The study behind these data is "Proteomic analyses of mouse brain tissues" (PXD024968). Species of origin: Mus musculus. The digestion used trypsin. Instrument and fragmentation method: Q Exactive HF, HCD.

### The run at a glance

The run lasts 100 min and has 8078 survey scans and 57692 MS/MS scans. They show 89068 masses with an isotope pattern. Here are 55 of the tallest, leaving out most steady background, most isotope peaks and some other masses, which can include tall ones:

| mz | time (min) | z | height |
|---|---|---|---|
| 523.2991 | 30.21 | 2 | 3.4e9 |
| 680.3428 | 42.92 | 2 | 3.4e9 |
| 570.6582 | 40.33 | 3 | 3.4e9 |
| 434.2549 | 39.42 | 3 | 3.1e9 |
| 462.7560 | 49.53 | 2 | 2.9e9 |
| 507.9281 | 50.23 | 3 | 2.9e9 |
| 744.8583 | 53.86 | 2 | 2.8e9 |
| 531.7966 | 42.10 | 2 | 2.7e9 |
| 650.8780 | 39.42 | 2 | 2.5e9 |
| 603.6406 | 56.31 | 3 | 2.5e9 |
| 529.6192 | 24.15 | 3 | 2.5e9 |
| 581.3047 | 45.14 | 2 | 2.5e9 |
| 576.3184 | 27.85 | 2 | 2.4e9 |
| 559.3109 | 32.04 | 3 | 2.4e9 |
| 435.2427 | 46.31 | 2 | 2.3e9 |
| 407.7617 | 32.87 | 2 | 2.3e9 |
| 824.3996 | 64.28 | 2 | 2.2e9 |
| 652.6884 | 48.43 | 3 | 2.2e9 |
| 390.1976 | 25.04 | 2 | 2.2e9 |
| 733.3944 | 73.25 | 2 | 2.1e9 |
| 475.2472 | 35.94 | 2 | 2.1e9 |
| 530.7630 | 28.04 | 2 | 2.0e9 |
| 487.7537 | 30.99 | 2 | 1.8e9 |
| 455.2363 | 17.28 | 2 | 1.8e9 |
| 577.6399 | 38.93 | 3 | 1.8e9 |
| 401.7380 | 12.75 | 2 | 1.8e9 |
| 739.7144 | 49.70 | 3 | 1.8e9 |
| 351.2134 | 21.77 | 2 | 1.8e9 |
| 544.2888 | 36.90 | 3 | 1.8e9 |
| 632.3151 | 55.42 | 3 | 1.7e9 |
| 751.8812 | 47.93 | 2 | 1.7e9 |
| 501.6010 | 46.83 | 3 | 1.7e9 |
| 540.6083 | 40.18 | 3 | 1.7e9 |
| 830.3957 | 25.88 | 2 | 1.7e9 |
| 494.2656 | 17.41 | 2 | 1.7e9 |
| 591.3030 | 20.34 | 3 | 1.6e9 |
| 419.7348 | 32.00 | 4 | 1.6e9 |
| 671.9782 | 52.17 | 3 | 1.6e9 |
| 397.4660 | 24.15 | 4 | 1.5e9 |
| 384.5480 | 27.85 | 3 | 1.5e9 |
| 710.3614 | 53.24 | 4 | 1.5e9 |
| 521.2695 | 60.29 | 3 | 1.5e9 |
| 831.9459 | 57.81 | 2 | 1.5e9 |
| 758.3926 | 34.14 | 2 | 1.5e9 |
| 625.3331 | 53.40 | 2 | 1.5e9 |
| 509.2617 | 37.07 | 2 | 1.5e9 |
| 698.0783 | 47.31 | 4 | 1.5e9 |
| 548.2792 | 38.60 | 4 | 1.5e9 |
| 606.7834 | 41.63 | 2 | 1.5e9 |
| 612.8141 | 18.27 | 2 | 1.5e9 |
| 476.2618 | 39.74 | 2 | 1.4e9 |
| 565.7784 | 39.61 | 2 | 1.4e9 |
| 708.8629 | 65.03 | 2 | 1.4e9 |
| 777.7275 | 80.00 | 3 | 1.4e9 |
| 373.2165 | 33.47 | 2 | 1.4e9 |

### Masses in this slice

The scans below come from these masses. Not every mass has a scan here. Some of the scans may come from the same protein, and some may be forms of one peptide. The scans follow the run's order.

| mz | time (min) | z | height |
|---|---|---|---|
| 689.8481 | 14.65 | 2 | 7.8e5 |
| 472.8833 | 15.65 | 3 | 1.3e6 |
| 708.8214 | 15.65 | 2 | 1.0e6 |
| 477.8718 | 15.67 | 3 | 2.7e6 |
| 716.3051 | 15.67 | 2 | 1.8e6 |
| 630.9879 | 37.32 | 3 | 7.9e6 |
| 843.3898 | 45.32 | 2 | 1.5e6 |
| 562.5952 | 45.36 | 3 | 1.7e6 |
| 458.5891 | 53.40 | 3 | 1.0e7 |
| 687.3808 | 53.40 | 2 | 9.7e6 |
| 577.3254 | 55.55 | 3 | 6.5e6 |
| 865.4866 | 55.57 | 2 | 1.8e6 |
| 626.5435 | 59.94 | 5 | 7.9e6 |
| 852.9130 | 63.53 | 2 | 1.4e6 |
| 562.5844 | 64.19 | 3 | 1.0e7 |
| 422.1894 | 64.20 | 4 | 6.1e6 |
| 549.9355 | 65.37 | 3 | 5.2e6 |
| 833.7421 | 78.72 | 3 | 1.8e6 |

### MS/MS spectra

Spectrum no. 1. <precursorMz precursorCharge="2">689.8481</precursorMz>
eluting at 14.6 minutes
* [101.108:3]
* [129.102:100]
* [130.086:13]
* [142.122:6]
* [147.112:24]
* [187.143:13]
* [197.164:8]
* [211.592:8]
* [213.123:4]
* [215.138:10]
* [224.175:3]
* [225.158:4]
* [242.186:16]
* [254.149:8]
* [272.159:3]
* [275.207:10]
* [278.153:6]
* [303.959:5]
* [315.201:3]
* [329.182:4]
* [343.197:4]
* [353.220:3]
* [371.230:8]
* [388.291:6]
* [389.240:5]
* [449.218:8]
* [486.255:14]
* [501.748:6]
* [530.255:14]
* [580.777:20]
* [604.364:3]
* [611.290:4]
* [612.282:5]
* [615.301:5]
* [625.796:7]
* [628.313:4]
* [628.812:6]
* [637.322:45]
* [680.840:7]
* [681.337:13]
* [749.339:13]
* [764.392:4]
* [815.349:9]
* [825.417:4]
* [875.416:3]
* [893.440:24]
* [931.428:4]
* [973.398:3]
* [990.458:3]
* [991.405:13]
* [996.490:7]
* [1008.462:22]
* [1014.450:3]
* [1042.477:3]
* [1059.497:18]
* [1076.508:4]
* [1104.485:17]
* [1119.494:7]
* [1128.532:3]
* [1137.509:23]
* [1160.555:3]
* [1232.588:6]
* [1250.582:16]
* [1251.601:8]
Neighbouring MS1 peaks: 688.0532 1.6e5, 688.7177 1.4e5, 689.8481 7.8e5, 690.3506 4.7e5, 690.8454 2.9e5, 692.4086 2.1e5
Assigned peaks: 147.112: y1 | 275.207: y2 | 388.291: y3 | 604.364: y5 | 764.392: y6 | 893.440: y7 | 1008.462: y8 | 1137.509: y9 | 1250.582: y10 | 625.796: y10++ | 242.186: b2 | 371.230: b3 | 486.255: b4 | 615.301: b5 | 991.405: b8 | 1104.485: b9 | 1232.588: b10 | 129.102: y1-H2O | 130.086: y1-NH3 | 875.416: y7-H2O | 990.458: y8-H2O | 1119.494: y9-H2O | 224.175: b2-H2O | 225.158: b2-NH3 | 353.220: b3-H2O | 973.398: b8-H2O | 101.108: a1 | 680.840: p-H2O++ | 681.337: p-NH3++
Peptide candidates:
  KLEDEC[+57.0215]SELKK	secure

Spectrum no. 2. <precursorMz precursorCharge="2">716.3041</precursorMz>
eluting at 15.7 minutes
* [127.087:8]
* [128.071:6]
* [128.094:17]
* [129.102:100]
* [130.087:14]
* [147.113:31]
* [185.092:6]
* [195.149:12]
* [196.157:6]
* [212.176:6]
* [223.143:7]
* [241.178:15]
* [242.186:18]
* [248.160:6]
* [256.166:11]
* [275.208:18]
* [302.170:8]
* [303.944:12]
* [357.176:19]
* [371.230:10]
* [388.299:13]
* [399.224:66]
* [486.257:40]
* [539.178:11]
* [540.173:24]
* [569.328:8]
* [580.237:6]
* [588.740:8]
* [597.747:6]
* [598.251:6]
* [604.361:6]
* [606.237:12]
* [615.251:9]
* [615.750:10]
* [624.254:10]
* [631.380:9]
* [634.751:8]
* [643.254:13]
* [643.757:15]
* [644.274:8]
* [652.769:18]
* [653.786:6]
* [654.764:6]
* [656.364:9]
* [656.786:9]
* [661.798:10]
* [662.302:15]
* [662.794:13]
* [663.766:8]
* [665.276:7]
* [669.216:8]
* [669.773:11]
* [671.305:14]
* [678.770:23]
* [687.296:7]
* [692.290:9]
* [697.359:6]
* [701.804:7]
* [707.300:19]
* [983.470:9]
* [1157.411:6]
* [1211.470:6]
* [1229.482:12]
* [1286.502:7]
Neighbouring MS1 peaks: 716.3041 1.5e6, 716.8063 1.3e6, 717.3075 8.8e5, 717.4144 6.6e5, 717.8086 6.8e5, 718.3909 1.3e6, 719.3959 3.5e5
Compared with scan 1, this peptide measures about 52.91 Da heavier. Shared peaks include scan 1's b2, b3, b4, y1, y2, y3 and y5. Moved by the same mass: scan 1's b9 to 1157.411.
Assigned peaks: 147.113: y1 | 275.208: y2 | 388.299: y3 | 604.361: y5 | 242.186: b2 | 371.230: b3 | 486.257: b4 | 1157.411: b9 | 643.254: b10++ | 129.102: y1-H2O | 130.087: y1-NH3 | 1286.502: y10-NH3 | 707.300: p-H2O++ | 643.757: b10++ isotope
Peptide candidates:
  KLEDEC[+57.0215]SELKK, carrying an iron(III) ion in place of three protons (+52.911 Da) at an undetermined site	probable

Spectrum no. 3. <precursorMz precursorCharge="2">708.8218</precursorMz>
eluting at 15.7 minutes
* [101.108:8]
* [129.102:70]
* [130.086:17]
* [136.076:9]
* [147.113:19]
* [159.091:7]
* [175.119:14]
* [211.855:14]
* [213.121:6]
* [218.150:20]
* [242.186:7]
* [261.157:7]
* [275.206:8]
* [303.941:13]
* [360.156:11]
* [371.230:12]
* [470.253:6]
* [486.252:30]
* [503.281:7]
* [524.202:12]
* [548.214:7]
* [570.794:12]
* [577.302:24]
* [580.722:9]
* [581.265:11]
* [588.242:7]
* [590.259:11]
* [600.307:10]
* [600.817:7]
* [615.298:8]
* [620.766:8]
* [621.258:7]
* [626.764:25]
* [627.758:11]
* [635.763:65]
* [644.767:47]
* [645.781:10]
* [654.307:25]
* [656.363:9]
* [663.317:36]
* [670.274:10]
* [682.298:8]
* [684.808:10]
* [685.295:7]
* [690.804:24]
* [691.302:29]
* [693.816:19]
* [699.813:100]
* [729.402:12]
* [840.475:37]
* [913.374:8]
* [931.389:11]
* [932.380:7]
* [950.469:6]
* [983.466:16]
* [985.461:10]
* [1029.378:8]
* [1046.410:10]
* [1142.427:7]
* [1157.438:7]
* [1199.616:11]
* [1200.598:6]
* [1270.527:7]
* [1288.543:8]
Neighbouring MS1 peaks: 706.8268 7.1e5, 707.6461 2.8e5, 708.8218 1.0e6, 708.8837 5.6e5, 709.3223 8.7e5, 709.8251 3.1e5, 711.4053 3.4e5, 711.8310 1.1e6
Compared with scan 1, this peptide measures about 37.95 Da heavier. Shared peaks include scan 1's b2, b3, b4, b5, y1 and y2. Shifted by that mass: that scan's b9 to 1142.427, b10 to 1270.527, y7 to 931.389, y8 to 1046.410, y10 to 1288.543.
Assigned peaks: 147.113: y1 | 275.206: y2 | 931.389: y7 | 1046.410: y8 | 588.242: y9++ | 1288.543: y10 | 644.767: y10++ | 242.186: b2 | 371.230: b3 | 486.252: b4 | 615.298: b5 | 1142.427: b9 | 1270.527: b10 | 635.763: b10++ | 129.102: y1-H2O | 130.086: y1-NH3 | 913.374: y7-H2O | 1029.378: y8-NH3 | 1157.438: y9-H2O | 626.764: b10-H2O++ | 101.108: a1 | 699.813: p-H2O++
Peptide candidates:
  KLEDEC[+57.0215]SELKK with a calcium ion in place of two protons (+37.947 Da); the site is not settled	probable

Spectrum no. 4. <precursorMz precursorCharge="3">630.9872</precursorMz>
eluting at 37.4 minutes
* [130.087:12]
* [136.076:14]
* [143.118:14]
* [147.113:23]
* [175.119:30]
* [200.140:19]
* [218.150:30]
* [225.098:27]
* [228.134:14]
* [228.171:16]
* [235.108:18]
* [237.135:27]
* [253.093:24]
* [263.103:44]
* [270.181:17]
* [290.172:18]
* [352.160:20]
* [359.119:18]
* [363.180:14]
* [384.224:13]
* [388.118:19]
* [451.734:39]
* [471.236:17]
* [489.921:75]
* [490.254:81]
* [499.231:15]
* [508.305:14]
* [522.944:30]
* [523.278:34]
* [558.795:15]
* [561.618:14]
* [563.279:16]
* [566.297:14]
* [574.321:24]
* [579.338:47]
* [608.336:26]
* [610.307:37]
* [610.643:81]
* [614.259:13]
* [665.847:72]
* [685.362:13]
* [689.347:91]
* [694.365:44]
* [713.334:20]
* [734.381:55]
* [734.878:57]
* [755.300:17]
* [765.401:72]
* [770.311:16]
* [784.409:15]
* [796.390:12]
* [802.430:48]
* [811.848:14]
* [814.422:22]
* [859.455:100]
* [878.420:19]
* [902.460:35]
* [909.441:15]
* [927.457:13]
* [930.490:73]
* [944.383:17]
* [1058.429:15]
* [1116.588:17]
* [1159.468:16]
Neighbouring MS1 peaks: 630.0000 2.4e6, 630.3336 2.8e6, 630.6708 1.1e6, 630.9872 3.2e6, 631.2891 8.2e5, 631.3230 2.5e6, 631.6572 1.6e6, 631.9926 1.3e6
Assigned peaks: 147.113: y1 | 218.150: y2 | 574.321: y5 | 689.347: y6 | 802.430: y7 | 859.455: y8 | 930.490: y9 | 228.171: b2 | 814.422: b7 | 130.087: y1-NH3 | 200.140: y2-H2O | 359.119: internal DEN
Peptide candidates:
  VKNLTEEM[+15.9949]AGLDENIAK	secure

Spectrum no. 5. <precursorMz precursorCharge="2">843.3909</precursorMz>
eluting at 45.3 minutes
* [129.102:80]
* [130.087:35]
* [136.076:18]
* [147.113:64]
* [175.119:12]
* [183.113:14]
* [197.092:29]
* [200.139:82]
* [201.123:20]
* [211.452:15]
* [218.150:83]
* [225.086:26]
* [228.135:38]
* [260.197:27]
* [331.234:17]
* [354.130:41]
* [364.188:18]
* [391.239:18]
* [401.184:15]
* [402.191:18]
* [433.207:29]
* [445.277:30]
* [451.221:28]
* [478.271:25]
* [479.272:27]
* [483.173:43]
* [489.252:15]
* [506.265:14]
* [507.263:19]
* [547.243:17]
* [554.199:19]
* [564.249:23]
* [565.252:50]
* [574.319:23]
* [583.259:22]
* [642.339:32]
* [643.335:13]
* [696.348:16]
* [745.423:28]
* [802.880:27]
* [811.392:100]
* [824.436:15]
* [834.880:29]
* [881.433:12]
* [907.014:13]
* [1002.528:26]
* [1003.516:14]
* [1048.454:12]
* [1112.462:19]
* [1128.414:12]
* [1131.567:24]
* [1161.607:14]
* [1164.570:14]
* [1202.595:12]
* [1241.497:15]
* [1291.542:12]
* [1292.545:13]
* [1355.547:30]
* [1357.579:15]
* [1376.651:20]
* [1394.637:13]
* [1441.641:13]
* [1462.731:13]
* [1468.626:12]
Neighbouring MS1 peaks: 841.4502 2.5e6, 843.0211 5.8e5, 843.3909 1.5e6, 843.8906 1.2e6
Compared with scan 4, the neutral mass is about 205.17 Da lighter. Shared peaks include that scan's y1, y2 and y5.
Assigned peaks: 147.113: y1 | 218.150: y2 | 331.234: y3 | 445.277: y4 | 574.319: y5 | 881.433: y8 | 228.135: b2 | 1112.462: b10 | 1241.497: b11 | 1355.547: b12 | 1468.626: b13 | 129.102: y1-H2O | 130.087: y1-NH3 | 201.123: y2-NH3 | 1394.637: y13-CH4SO | 1048.454: b10-CH4SO | 1291.542: b12-CH4SO | 200.139: a2 | 811.392: p-CH4SO++ | 834.880: p-NH3++ | 1292.545: b12-CH4SO isotope
Peptide candidates:
  NLTEEM[+15.9949]AGLDENIAK and a sodium ion in place of a proton (+21.982 Da), position not fixed by the fragments	probable

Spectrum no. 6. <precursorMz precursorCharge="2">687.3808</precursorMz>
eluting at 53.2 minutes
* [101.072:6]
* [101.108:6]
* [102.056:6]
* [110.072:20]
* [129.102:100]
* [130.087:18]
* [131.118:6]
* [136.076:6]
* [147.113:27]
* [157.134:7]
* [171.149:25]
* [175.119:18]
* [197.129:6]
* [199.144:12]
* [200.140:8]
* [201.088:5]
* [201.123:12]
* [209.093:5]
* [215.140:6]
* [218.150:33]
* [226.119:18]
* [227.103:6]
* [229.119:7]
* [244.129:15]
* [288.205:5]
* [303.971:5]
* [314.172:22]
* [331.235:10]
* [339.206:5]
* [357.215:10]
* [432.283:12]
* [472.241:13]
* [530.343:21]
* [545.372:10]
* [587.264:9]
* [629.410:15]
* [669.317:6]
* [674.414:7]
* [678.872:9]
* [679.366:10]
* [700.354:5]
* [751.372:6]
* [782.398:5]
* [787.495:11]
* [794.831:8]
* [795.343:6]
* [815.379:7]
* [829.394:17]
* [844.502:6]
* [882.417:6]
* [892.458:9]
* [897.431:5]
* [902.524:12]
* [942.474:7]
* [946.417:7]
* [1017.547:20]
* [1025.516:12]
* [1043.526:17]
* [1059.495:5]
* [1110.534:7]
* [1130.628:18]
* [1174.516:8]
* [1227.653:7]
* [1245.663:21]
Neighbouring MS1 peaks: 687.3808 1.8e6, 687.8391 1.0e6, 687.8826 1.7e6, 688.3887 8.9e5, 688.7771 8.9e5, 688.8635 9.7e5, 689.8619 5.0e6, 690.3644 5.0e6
Assigned peaks: 147.113: y1 | 218.150: y2 | 331.235: y3 | 432.283: y4 | 545.372: y5 | 674.414: y6 | 787.495: y7 | 902.524: y8 | 1017.547: y9 | 1130.628: y10 | 1245.663: y11 | 244.129: b2 | 357.215: b3 | 472.241: b4 | 587.264: b5 | 700.354: b6 | 829.394: b7 | 942.474: b8 | 1043.526: b9 | 1227.653: b11 | 129.102: y1-H2O | 130.087: y1-NH3 | 200.140: y2-H2O | 201.123: y2-NH3 | 226.119: b2-H2O | 227.103: b2-NH3 | 339.206: b3-H2O | 1025.516: b9-H2O | 101.108: a1 | 678.872: p-NH3++ | 197.129: internal LT-H2O | 215.140: internal LT | 229.119: internal DI | 102.056: immonium E
Peptide candidates:
  KDIDDLELTLAK	secure

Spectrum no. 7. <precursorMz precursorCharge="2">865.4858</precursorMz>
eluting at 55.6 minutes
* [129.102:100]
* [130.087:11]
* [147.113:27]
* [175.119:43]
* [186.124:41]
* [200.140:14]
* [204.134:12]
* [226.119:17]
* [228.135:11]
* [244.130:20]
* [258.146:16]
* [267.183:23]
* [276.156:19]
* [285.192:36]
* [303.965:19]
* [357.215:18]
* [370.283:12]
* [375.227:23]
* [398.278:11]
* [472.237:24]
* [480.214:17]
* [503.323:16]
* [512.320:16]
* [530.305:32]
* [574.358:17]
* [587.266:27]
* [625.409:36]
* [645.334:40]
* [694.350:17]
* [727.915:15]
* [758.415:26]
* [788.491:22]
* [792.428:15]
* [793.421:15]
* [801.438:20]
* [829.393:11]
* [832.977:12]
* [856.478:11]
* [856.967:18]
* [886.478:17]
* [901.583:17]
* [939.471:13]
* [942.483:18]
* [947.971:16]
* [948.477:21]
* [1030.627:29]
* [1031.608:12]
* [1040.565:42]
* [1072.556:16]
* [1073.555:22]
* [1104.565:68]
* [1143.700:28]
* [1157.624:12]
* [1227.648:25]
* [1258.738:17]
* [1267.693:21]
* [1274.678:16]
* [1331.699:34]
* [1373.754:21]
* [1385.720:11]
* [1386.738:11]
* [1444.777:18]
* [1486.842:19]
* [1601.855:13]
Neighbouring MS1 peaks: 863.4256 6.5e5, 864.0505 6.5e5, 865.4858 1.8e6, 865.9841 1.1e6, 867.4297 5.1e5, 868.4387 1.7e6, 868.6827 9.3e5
Compared with scan 6, the neutral mass is about 356.21 Da heavier. Shared peaks include scan 6's b2, b3, b4, b5, b7, b8, b11 and y1. Shifted by that mass: scan 6's y2 to 574.358 (y5 here), y4 to 788.491 (y7 here), y5 to 901.583 (y8 here), y6 to 1030.627 (y9 here), y7 to 1143.700 (y10 here).
Assigned peaks: 147.113: y1 | 276.156: y2 | 375.227: y3 | 503.323: y4 | 574.358: y5 | 788.491: y7 | 901.583: y8 | 1030.627: y9 | 1143.700: y10 | 1258.738: y11 | 1373.754: y12 | 1486.842: y13 | 1601.855: y14 | 801.438: y14++ | 244.130: b2 | 357.215: b3 | 472.237: b4 | 587.266: b5 | 829.393: b7 | 942.483: b8 | 1227.648: b11 | 727.915: b13++ | 792.428: b14++ | 129.102: y1-H2O | 130.087: y1-NH3 | 258.146: y2-H2O | 226.119: b2-H2O | 856.478: p-H2O++ | 856.967: p-NH3++
Peptide candidates:
  KDIDDLELTLAKVEK	secure

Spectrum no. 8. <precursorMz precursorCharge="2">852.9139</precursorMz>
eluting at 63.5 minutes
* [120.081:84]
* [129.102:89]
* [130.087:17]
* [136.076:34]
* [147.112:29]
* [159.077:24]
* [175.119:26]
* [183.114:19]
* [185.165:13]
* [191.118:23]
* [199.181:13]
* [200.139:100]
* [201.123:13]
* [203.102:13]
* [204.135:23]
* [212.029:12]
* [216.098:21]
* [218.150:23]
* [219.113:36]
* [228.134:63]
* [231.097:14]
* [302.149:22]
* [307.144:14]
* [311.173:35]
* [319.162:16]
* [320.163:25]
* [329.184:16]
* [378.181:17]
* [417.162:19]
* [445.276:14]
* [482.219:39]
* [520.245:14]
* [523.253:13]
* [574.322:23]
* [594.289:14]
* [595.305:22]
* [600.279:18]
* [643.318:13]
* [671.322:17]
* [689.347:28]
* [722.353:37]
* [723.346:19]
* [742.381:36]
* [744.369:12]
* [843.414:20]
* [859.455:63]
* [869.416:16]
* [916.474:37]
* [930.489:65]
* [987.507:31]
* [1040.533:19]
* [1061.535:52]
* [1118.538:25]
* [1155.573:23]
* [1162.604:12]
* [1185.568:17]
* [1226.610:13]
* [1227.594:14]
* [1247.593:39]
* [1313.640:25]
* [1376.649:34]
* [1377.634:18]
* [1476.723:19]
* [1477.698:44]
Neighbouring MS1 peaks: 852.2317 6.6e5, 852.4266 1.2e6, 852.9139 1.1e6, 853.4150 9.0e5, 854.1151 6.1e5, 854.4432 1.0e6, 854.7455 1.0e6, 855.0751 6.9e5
Relative to scan 5, the neutral mass is about 19.05 Da heavier. The peaks in common include scan 5's b2, y1, y2, y4 and y5.
Assigned peaks: 147.112: y1 | 218.150: y2 | 445.276: y4 | 574.322: y5 | 689.347: y6 | 859.455: y8 | 930.489: y9 | 1061.535: y10 | 1247.593: y11 | 1376.649: y12 | 1477.698: y13 | 228.134: b2 | 329.184: b3 | 129.102: y1-H2O | 130.087: y1-NH3 | 201.123: y2-NH3 | 311.173: b3-H2O | 200.139: a2 | 417.162: internal TEE[+57.0215]
Peptide candidates:
  NLTEE[+57.0215]MAGLDENIAK	uncertain
  NLTEEM[+57.0215]AGLDENIAK	outside chance

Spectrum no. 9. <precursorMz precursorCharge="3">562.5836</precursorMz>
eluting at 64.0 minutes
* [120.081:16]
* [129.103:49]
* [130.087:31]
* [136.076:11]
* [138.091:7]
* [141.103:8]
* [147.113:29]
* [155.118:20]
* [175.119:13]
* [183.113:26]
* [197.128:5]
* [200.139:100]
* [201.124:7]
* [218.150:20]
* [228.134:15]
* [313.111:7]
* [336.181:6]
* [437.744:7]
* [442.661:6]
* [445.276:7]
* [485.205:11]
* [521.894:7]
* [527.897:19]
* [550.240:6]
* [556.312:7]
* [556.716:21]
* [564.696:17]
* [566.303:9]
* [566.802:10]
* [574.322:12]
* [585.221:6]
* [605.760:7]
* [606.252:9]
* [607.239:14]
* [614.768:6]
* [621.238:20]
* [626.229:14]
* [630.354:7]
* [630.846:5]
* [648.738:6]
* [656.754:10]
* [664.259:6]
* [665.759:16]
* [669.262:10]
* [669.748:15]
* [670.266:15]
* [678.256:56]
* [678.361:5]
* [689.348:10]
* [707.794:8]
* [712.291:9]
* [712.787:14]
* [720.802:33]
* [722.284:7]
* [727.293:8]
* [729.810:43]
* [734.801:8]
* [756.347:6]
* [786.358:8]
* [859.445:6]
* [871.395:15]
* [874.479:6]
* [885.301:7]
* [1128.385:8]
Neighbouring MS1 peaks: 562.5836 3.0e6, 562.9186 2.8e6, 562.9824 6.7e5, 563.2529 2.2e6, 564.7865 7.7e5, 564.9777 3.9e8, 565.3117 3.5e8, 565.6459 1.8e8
Same neutral mass as scan 5, in a different charge state, but 19 min later. A modification may sit on another residue here, which would move the fragments between the two sites. The peaks in common include that scan's b2, y1, y2, y4 and y5.
Assigned peaks: 147.113: y1 | 218.150: y2 | 445.276: y4 | 574.322: y5 | 689.348: y6 | 859.445: y8 | 614.768: y11++ | 729.810: y13++ | 786.358: y14++ | 228.134: b2 | 129.103: y1-H2O | 130.087: y1-NH3 | 201.124: y2-NH3 | 556.312: y5-H2O | 605.760: y11-H2O++ | 606.252: y11-NH3++ | 720.802: y13-H2O++ | 200.139: a2
Peptide candidates:
  NLTEEMAGLDENIAK with a calcium ion in place of two protons (+37.947 Da) (unlocalised)	probable

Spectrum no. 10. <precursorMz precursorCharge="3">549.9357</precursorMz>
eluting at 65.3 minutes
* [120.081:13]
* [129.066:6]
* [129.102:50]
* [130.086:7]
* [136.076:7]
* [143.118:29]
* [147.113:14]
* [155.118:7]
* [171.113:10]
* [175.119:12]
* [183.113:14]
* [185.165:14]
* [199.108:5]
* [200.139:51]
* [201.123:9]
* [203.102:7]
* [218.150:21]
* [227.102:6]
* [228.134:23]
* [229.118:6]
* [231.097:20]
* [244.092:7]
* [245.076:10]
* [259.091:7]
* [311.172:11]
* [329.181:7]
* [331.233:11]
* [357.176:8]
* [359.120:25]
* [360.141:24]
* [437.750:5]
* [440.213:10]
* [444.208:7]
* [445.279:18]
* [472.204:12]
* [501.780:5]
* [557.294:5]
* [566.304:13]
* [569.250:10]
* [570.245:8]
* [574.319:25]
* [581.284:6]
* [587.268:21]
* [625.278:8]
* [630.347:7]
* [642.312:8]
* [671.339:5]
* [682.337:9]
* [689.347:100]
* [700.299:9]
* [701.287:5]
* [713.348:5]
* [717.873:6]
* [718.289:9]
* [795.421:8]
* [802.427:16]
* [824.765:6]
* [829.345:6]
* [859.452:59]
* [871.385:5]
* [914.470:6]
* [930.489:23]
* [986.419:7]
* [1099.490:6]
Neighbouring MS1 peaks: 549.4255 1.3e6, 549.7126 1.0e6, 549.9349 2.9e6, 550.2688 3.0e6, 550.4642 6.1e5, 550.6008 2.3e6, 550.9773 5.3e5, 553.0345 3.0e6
Against scan 9, the neutral mass is about 37.94 Da lighter. Shared peaks include that scan's b2, y1, y2, y4, y5, y6 and y8.
Assigned peaks: 147.113: y1 | 218.150: y2 | 331.233: y3 | 445.279: y4 | 574.319: y5 | 689.347: y6 | 802.427: y7 | 859.452: y8 | 930.489: y9 | 228.134: b2 | 329.181: b3 | 587.268: b5 | 129.102: y1-H2O | 130.086: y1-NH3 | 201.123: y2-NH3 | 557.294: y5-NH3 | 671.339: y6-H2O | 311.172: b3-H2O | 440.213: b4-H2O | 570.245: b5-NH3 | 700.299: b6-H2O | 701.287: b6-NH3 | 829.345: b8-NH3 | 200.139: a2 | 129.066: internal AG | 143.118: internal GL-CO | 171.113: internal GL | 203.102: internal TE-CO | 229.118: internal LD | 231.097: internal TE | 244.092: internal EN | 245.076: internal DE | 259.091: internal EE | 357.176: internal ENI | 359.120: internal DEN | 360.141: internal TEE | 472.204: internal LDEN
Peptide candidates:
  NLTEEMAGLDENIAK	secure

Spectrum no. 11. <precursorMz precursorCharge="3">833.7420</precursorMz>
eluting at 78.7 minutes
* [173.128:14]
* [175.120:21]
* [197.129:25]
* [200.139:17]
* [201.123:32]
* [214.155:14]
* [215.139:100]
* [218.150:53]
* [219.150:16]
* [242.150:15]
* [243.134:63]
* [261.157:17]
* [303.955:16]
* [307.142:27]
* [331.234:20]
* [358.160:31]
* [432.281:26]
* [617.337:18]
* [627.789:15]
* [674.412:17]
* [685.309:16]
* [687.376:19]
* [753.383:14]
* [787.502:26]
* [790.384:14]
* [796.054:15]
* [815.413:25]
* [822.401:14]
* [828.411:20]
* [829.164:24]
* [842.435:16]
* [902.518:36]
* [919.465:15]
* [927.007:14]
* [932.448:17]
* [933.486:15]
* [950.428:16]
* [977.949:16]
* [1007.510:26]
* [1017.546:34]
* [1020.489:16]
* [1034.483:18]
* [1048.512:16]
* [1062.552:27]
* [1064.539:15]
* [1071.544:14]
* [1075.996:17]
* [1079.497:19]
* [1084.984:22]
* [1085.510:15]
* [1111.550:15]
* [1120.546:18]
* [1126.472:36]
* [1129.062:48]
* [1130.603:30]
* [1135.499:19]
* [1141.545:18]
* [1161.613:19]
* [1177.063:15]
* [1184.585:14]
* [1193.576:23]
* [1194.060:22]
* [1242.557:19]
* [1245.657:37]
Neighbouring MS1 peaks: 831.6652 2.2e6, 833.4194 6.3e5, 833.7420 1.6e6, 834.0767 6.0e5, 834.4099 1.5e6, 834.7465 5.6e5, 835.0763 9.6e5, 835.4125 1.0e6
Relative to scan 6, this peptide measures about 1125.46 Da heavier. Recurring here: that scan's y2, y3, y4, y6, y7, y8, y9 and y11.
Assigned peaks: 218.150: y2 | 331.234: y3 | 432.281: y4 | 674.412: y6 | 787.502: y7 | 902.518: y8 | 1017.546: y9 | 1245.657: y11 | 687.376: y12++ | 927.007: y16++ | 1071.544: y18++ | 1129.062: y19++ | 1193.576: y20++ | 796.054: y20+++ | 243.134: b2 | 358.160: b3 | 1126.472: b9 | 627.789: b10++ | 685.309: b11++ | 977.949: b16++ | 1034.483: b17++ | 1084.984: b18++ | 1141.545: b19++ | 1177.063: b20++ | 200.139: y2-H2O | 201.123: y2-NH3 | 1120.546: y19-NH3++ | 1184.585: y20-H2O++ | 1075.996: b18-H2O++ | 215.139: a2
Peptide candidates:
  LEDEC[+57.0215]SELKKDIDDLELTLAK, carrying a sodium ion in place of a proton (+21.982 Da) at an undetermined site	probable

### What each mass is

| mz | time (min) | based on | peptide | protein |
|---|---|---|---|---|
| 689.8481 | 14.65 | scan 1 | KLEDEC[+57.0215]SELKK | Myh4 (or a close relative) |
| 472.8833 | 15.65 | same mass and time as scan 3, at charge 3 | KLEDEC[+57.0215]SELKK plus a calcium ion in place of two protons (+37.947 Da), site not determined | Myh4 (or a close relative) |
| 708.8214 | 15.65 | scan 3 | KLEDEC[+57.0215]SELKK, carrying a calcium ion in place of two protons (+37.947 Da) at an undetermined site | Myh4 (or a close relative) |
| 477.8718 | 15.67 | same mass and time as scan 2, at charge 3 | KLEDEC[+57.0215]SELKK plus an iron(III) ion in place of three protons (+52.911 Da), site not determined | Myh4 (or a close relative) |
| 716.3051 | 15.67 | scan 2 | KLEDEC[+57.0215]SELKK plus an iron(III) ion in place of three protons (+52.911 Da), site not determined | Myh4 (or a close relative) |
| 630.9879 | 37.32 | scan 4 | VKNLTEEM[+15.9949]AGLDENIAK | Myh4 (or a close relative) |
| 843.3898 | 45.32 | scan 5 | NLTEEM[+15.9949]AGLDENIAK plus a sodium ion in place of a proton (+21.982 Da), site not determined | Myh4 (or a close relative) |
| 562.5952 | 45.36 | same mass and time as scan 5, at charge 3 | NLTEEM[+15.9949]AGLDENIAK, carrying a sodium ion in place of a proton (+21.982 Da) at an undetermined site | Myh4 (or a close relative) |
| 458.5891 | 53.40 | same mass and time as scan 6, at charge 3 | KDIDDLELTLAK | Myh4 (or a close relative) |
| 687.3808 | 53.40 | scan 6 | KDIDDLELTLAK | Myh4 (or a close relative) |
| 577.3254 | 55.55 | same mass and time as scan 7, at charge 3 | KDIDDLELTLAKVEK | Myh4 (or a close relative) |
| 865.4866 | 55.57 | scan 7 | KDIDDLELTLAKVEK | Myh4 (or a close relative) |
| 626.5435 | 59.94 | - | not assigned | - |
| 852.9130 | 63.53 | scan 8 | NLTEE[+57.0215]MAGLDENIAK (uncertain) | Myh4 (or a close relative), if the peptide is right |
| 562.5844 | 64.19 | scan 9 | NLTEEMAGLDENIAK with a calcium ion in place of two protons (+37.947 Da) (unlocalised) | Myh4 (or a close relative) |
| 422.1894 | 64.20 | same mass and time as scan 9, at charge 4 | NLTEEMAGLDENIAK with a calcium ion in place of two protons (+37.947 Da); the site is not settled | Myh4 (or a close relative) |
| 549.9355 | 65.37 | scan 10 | NLTEEMAGLDENIAK | Myh4 (or a close relative) |
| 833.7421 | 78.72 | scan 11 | LEDEC[+57.0215]SELKKDIDDLELTLAK + a sodium ion in place of a proton (+21.982 Da) (site open) | Myh4 (or a close relative) |

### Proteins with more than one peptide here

- Scans 1, 2, 3, 4, 5, 6, 7, 9, 10 and 11: 6 peptides of Myosin-4 (Myh4, Q5SX39). These scans cover residues 946-970 and 979-995 of its 1939 residues. Each could also come from a close relative. Scan 8 may belong here too.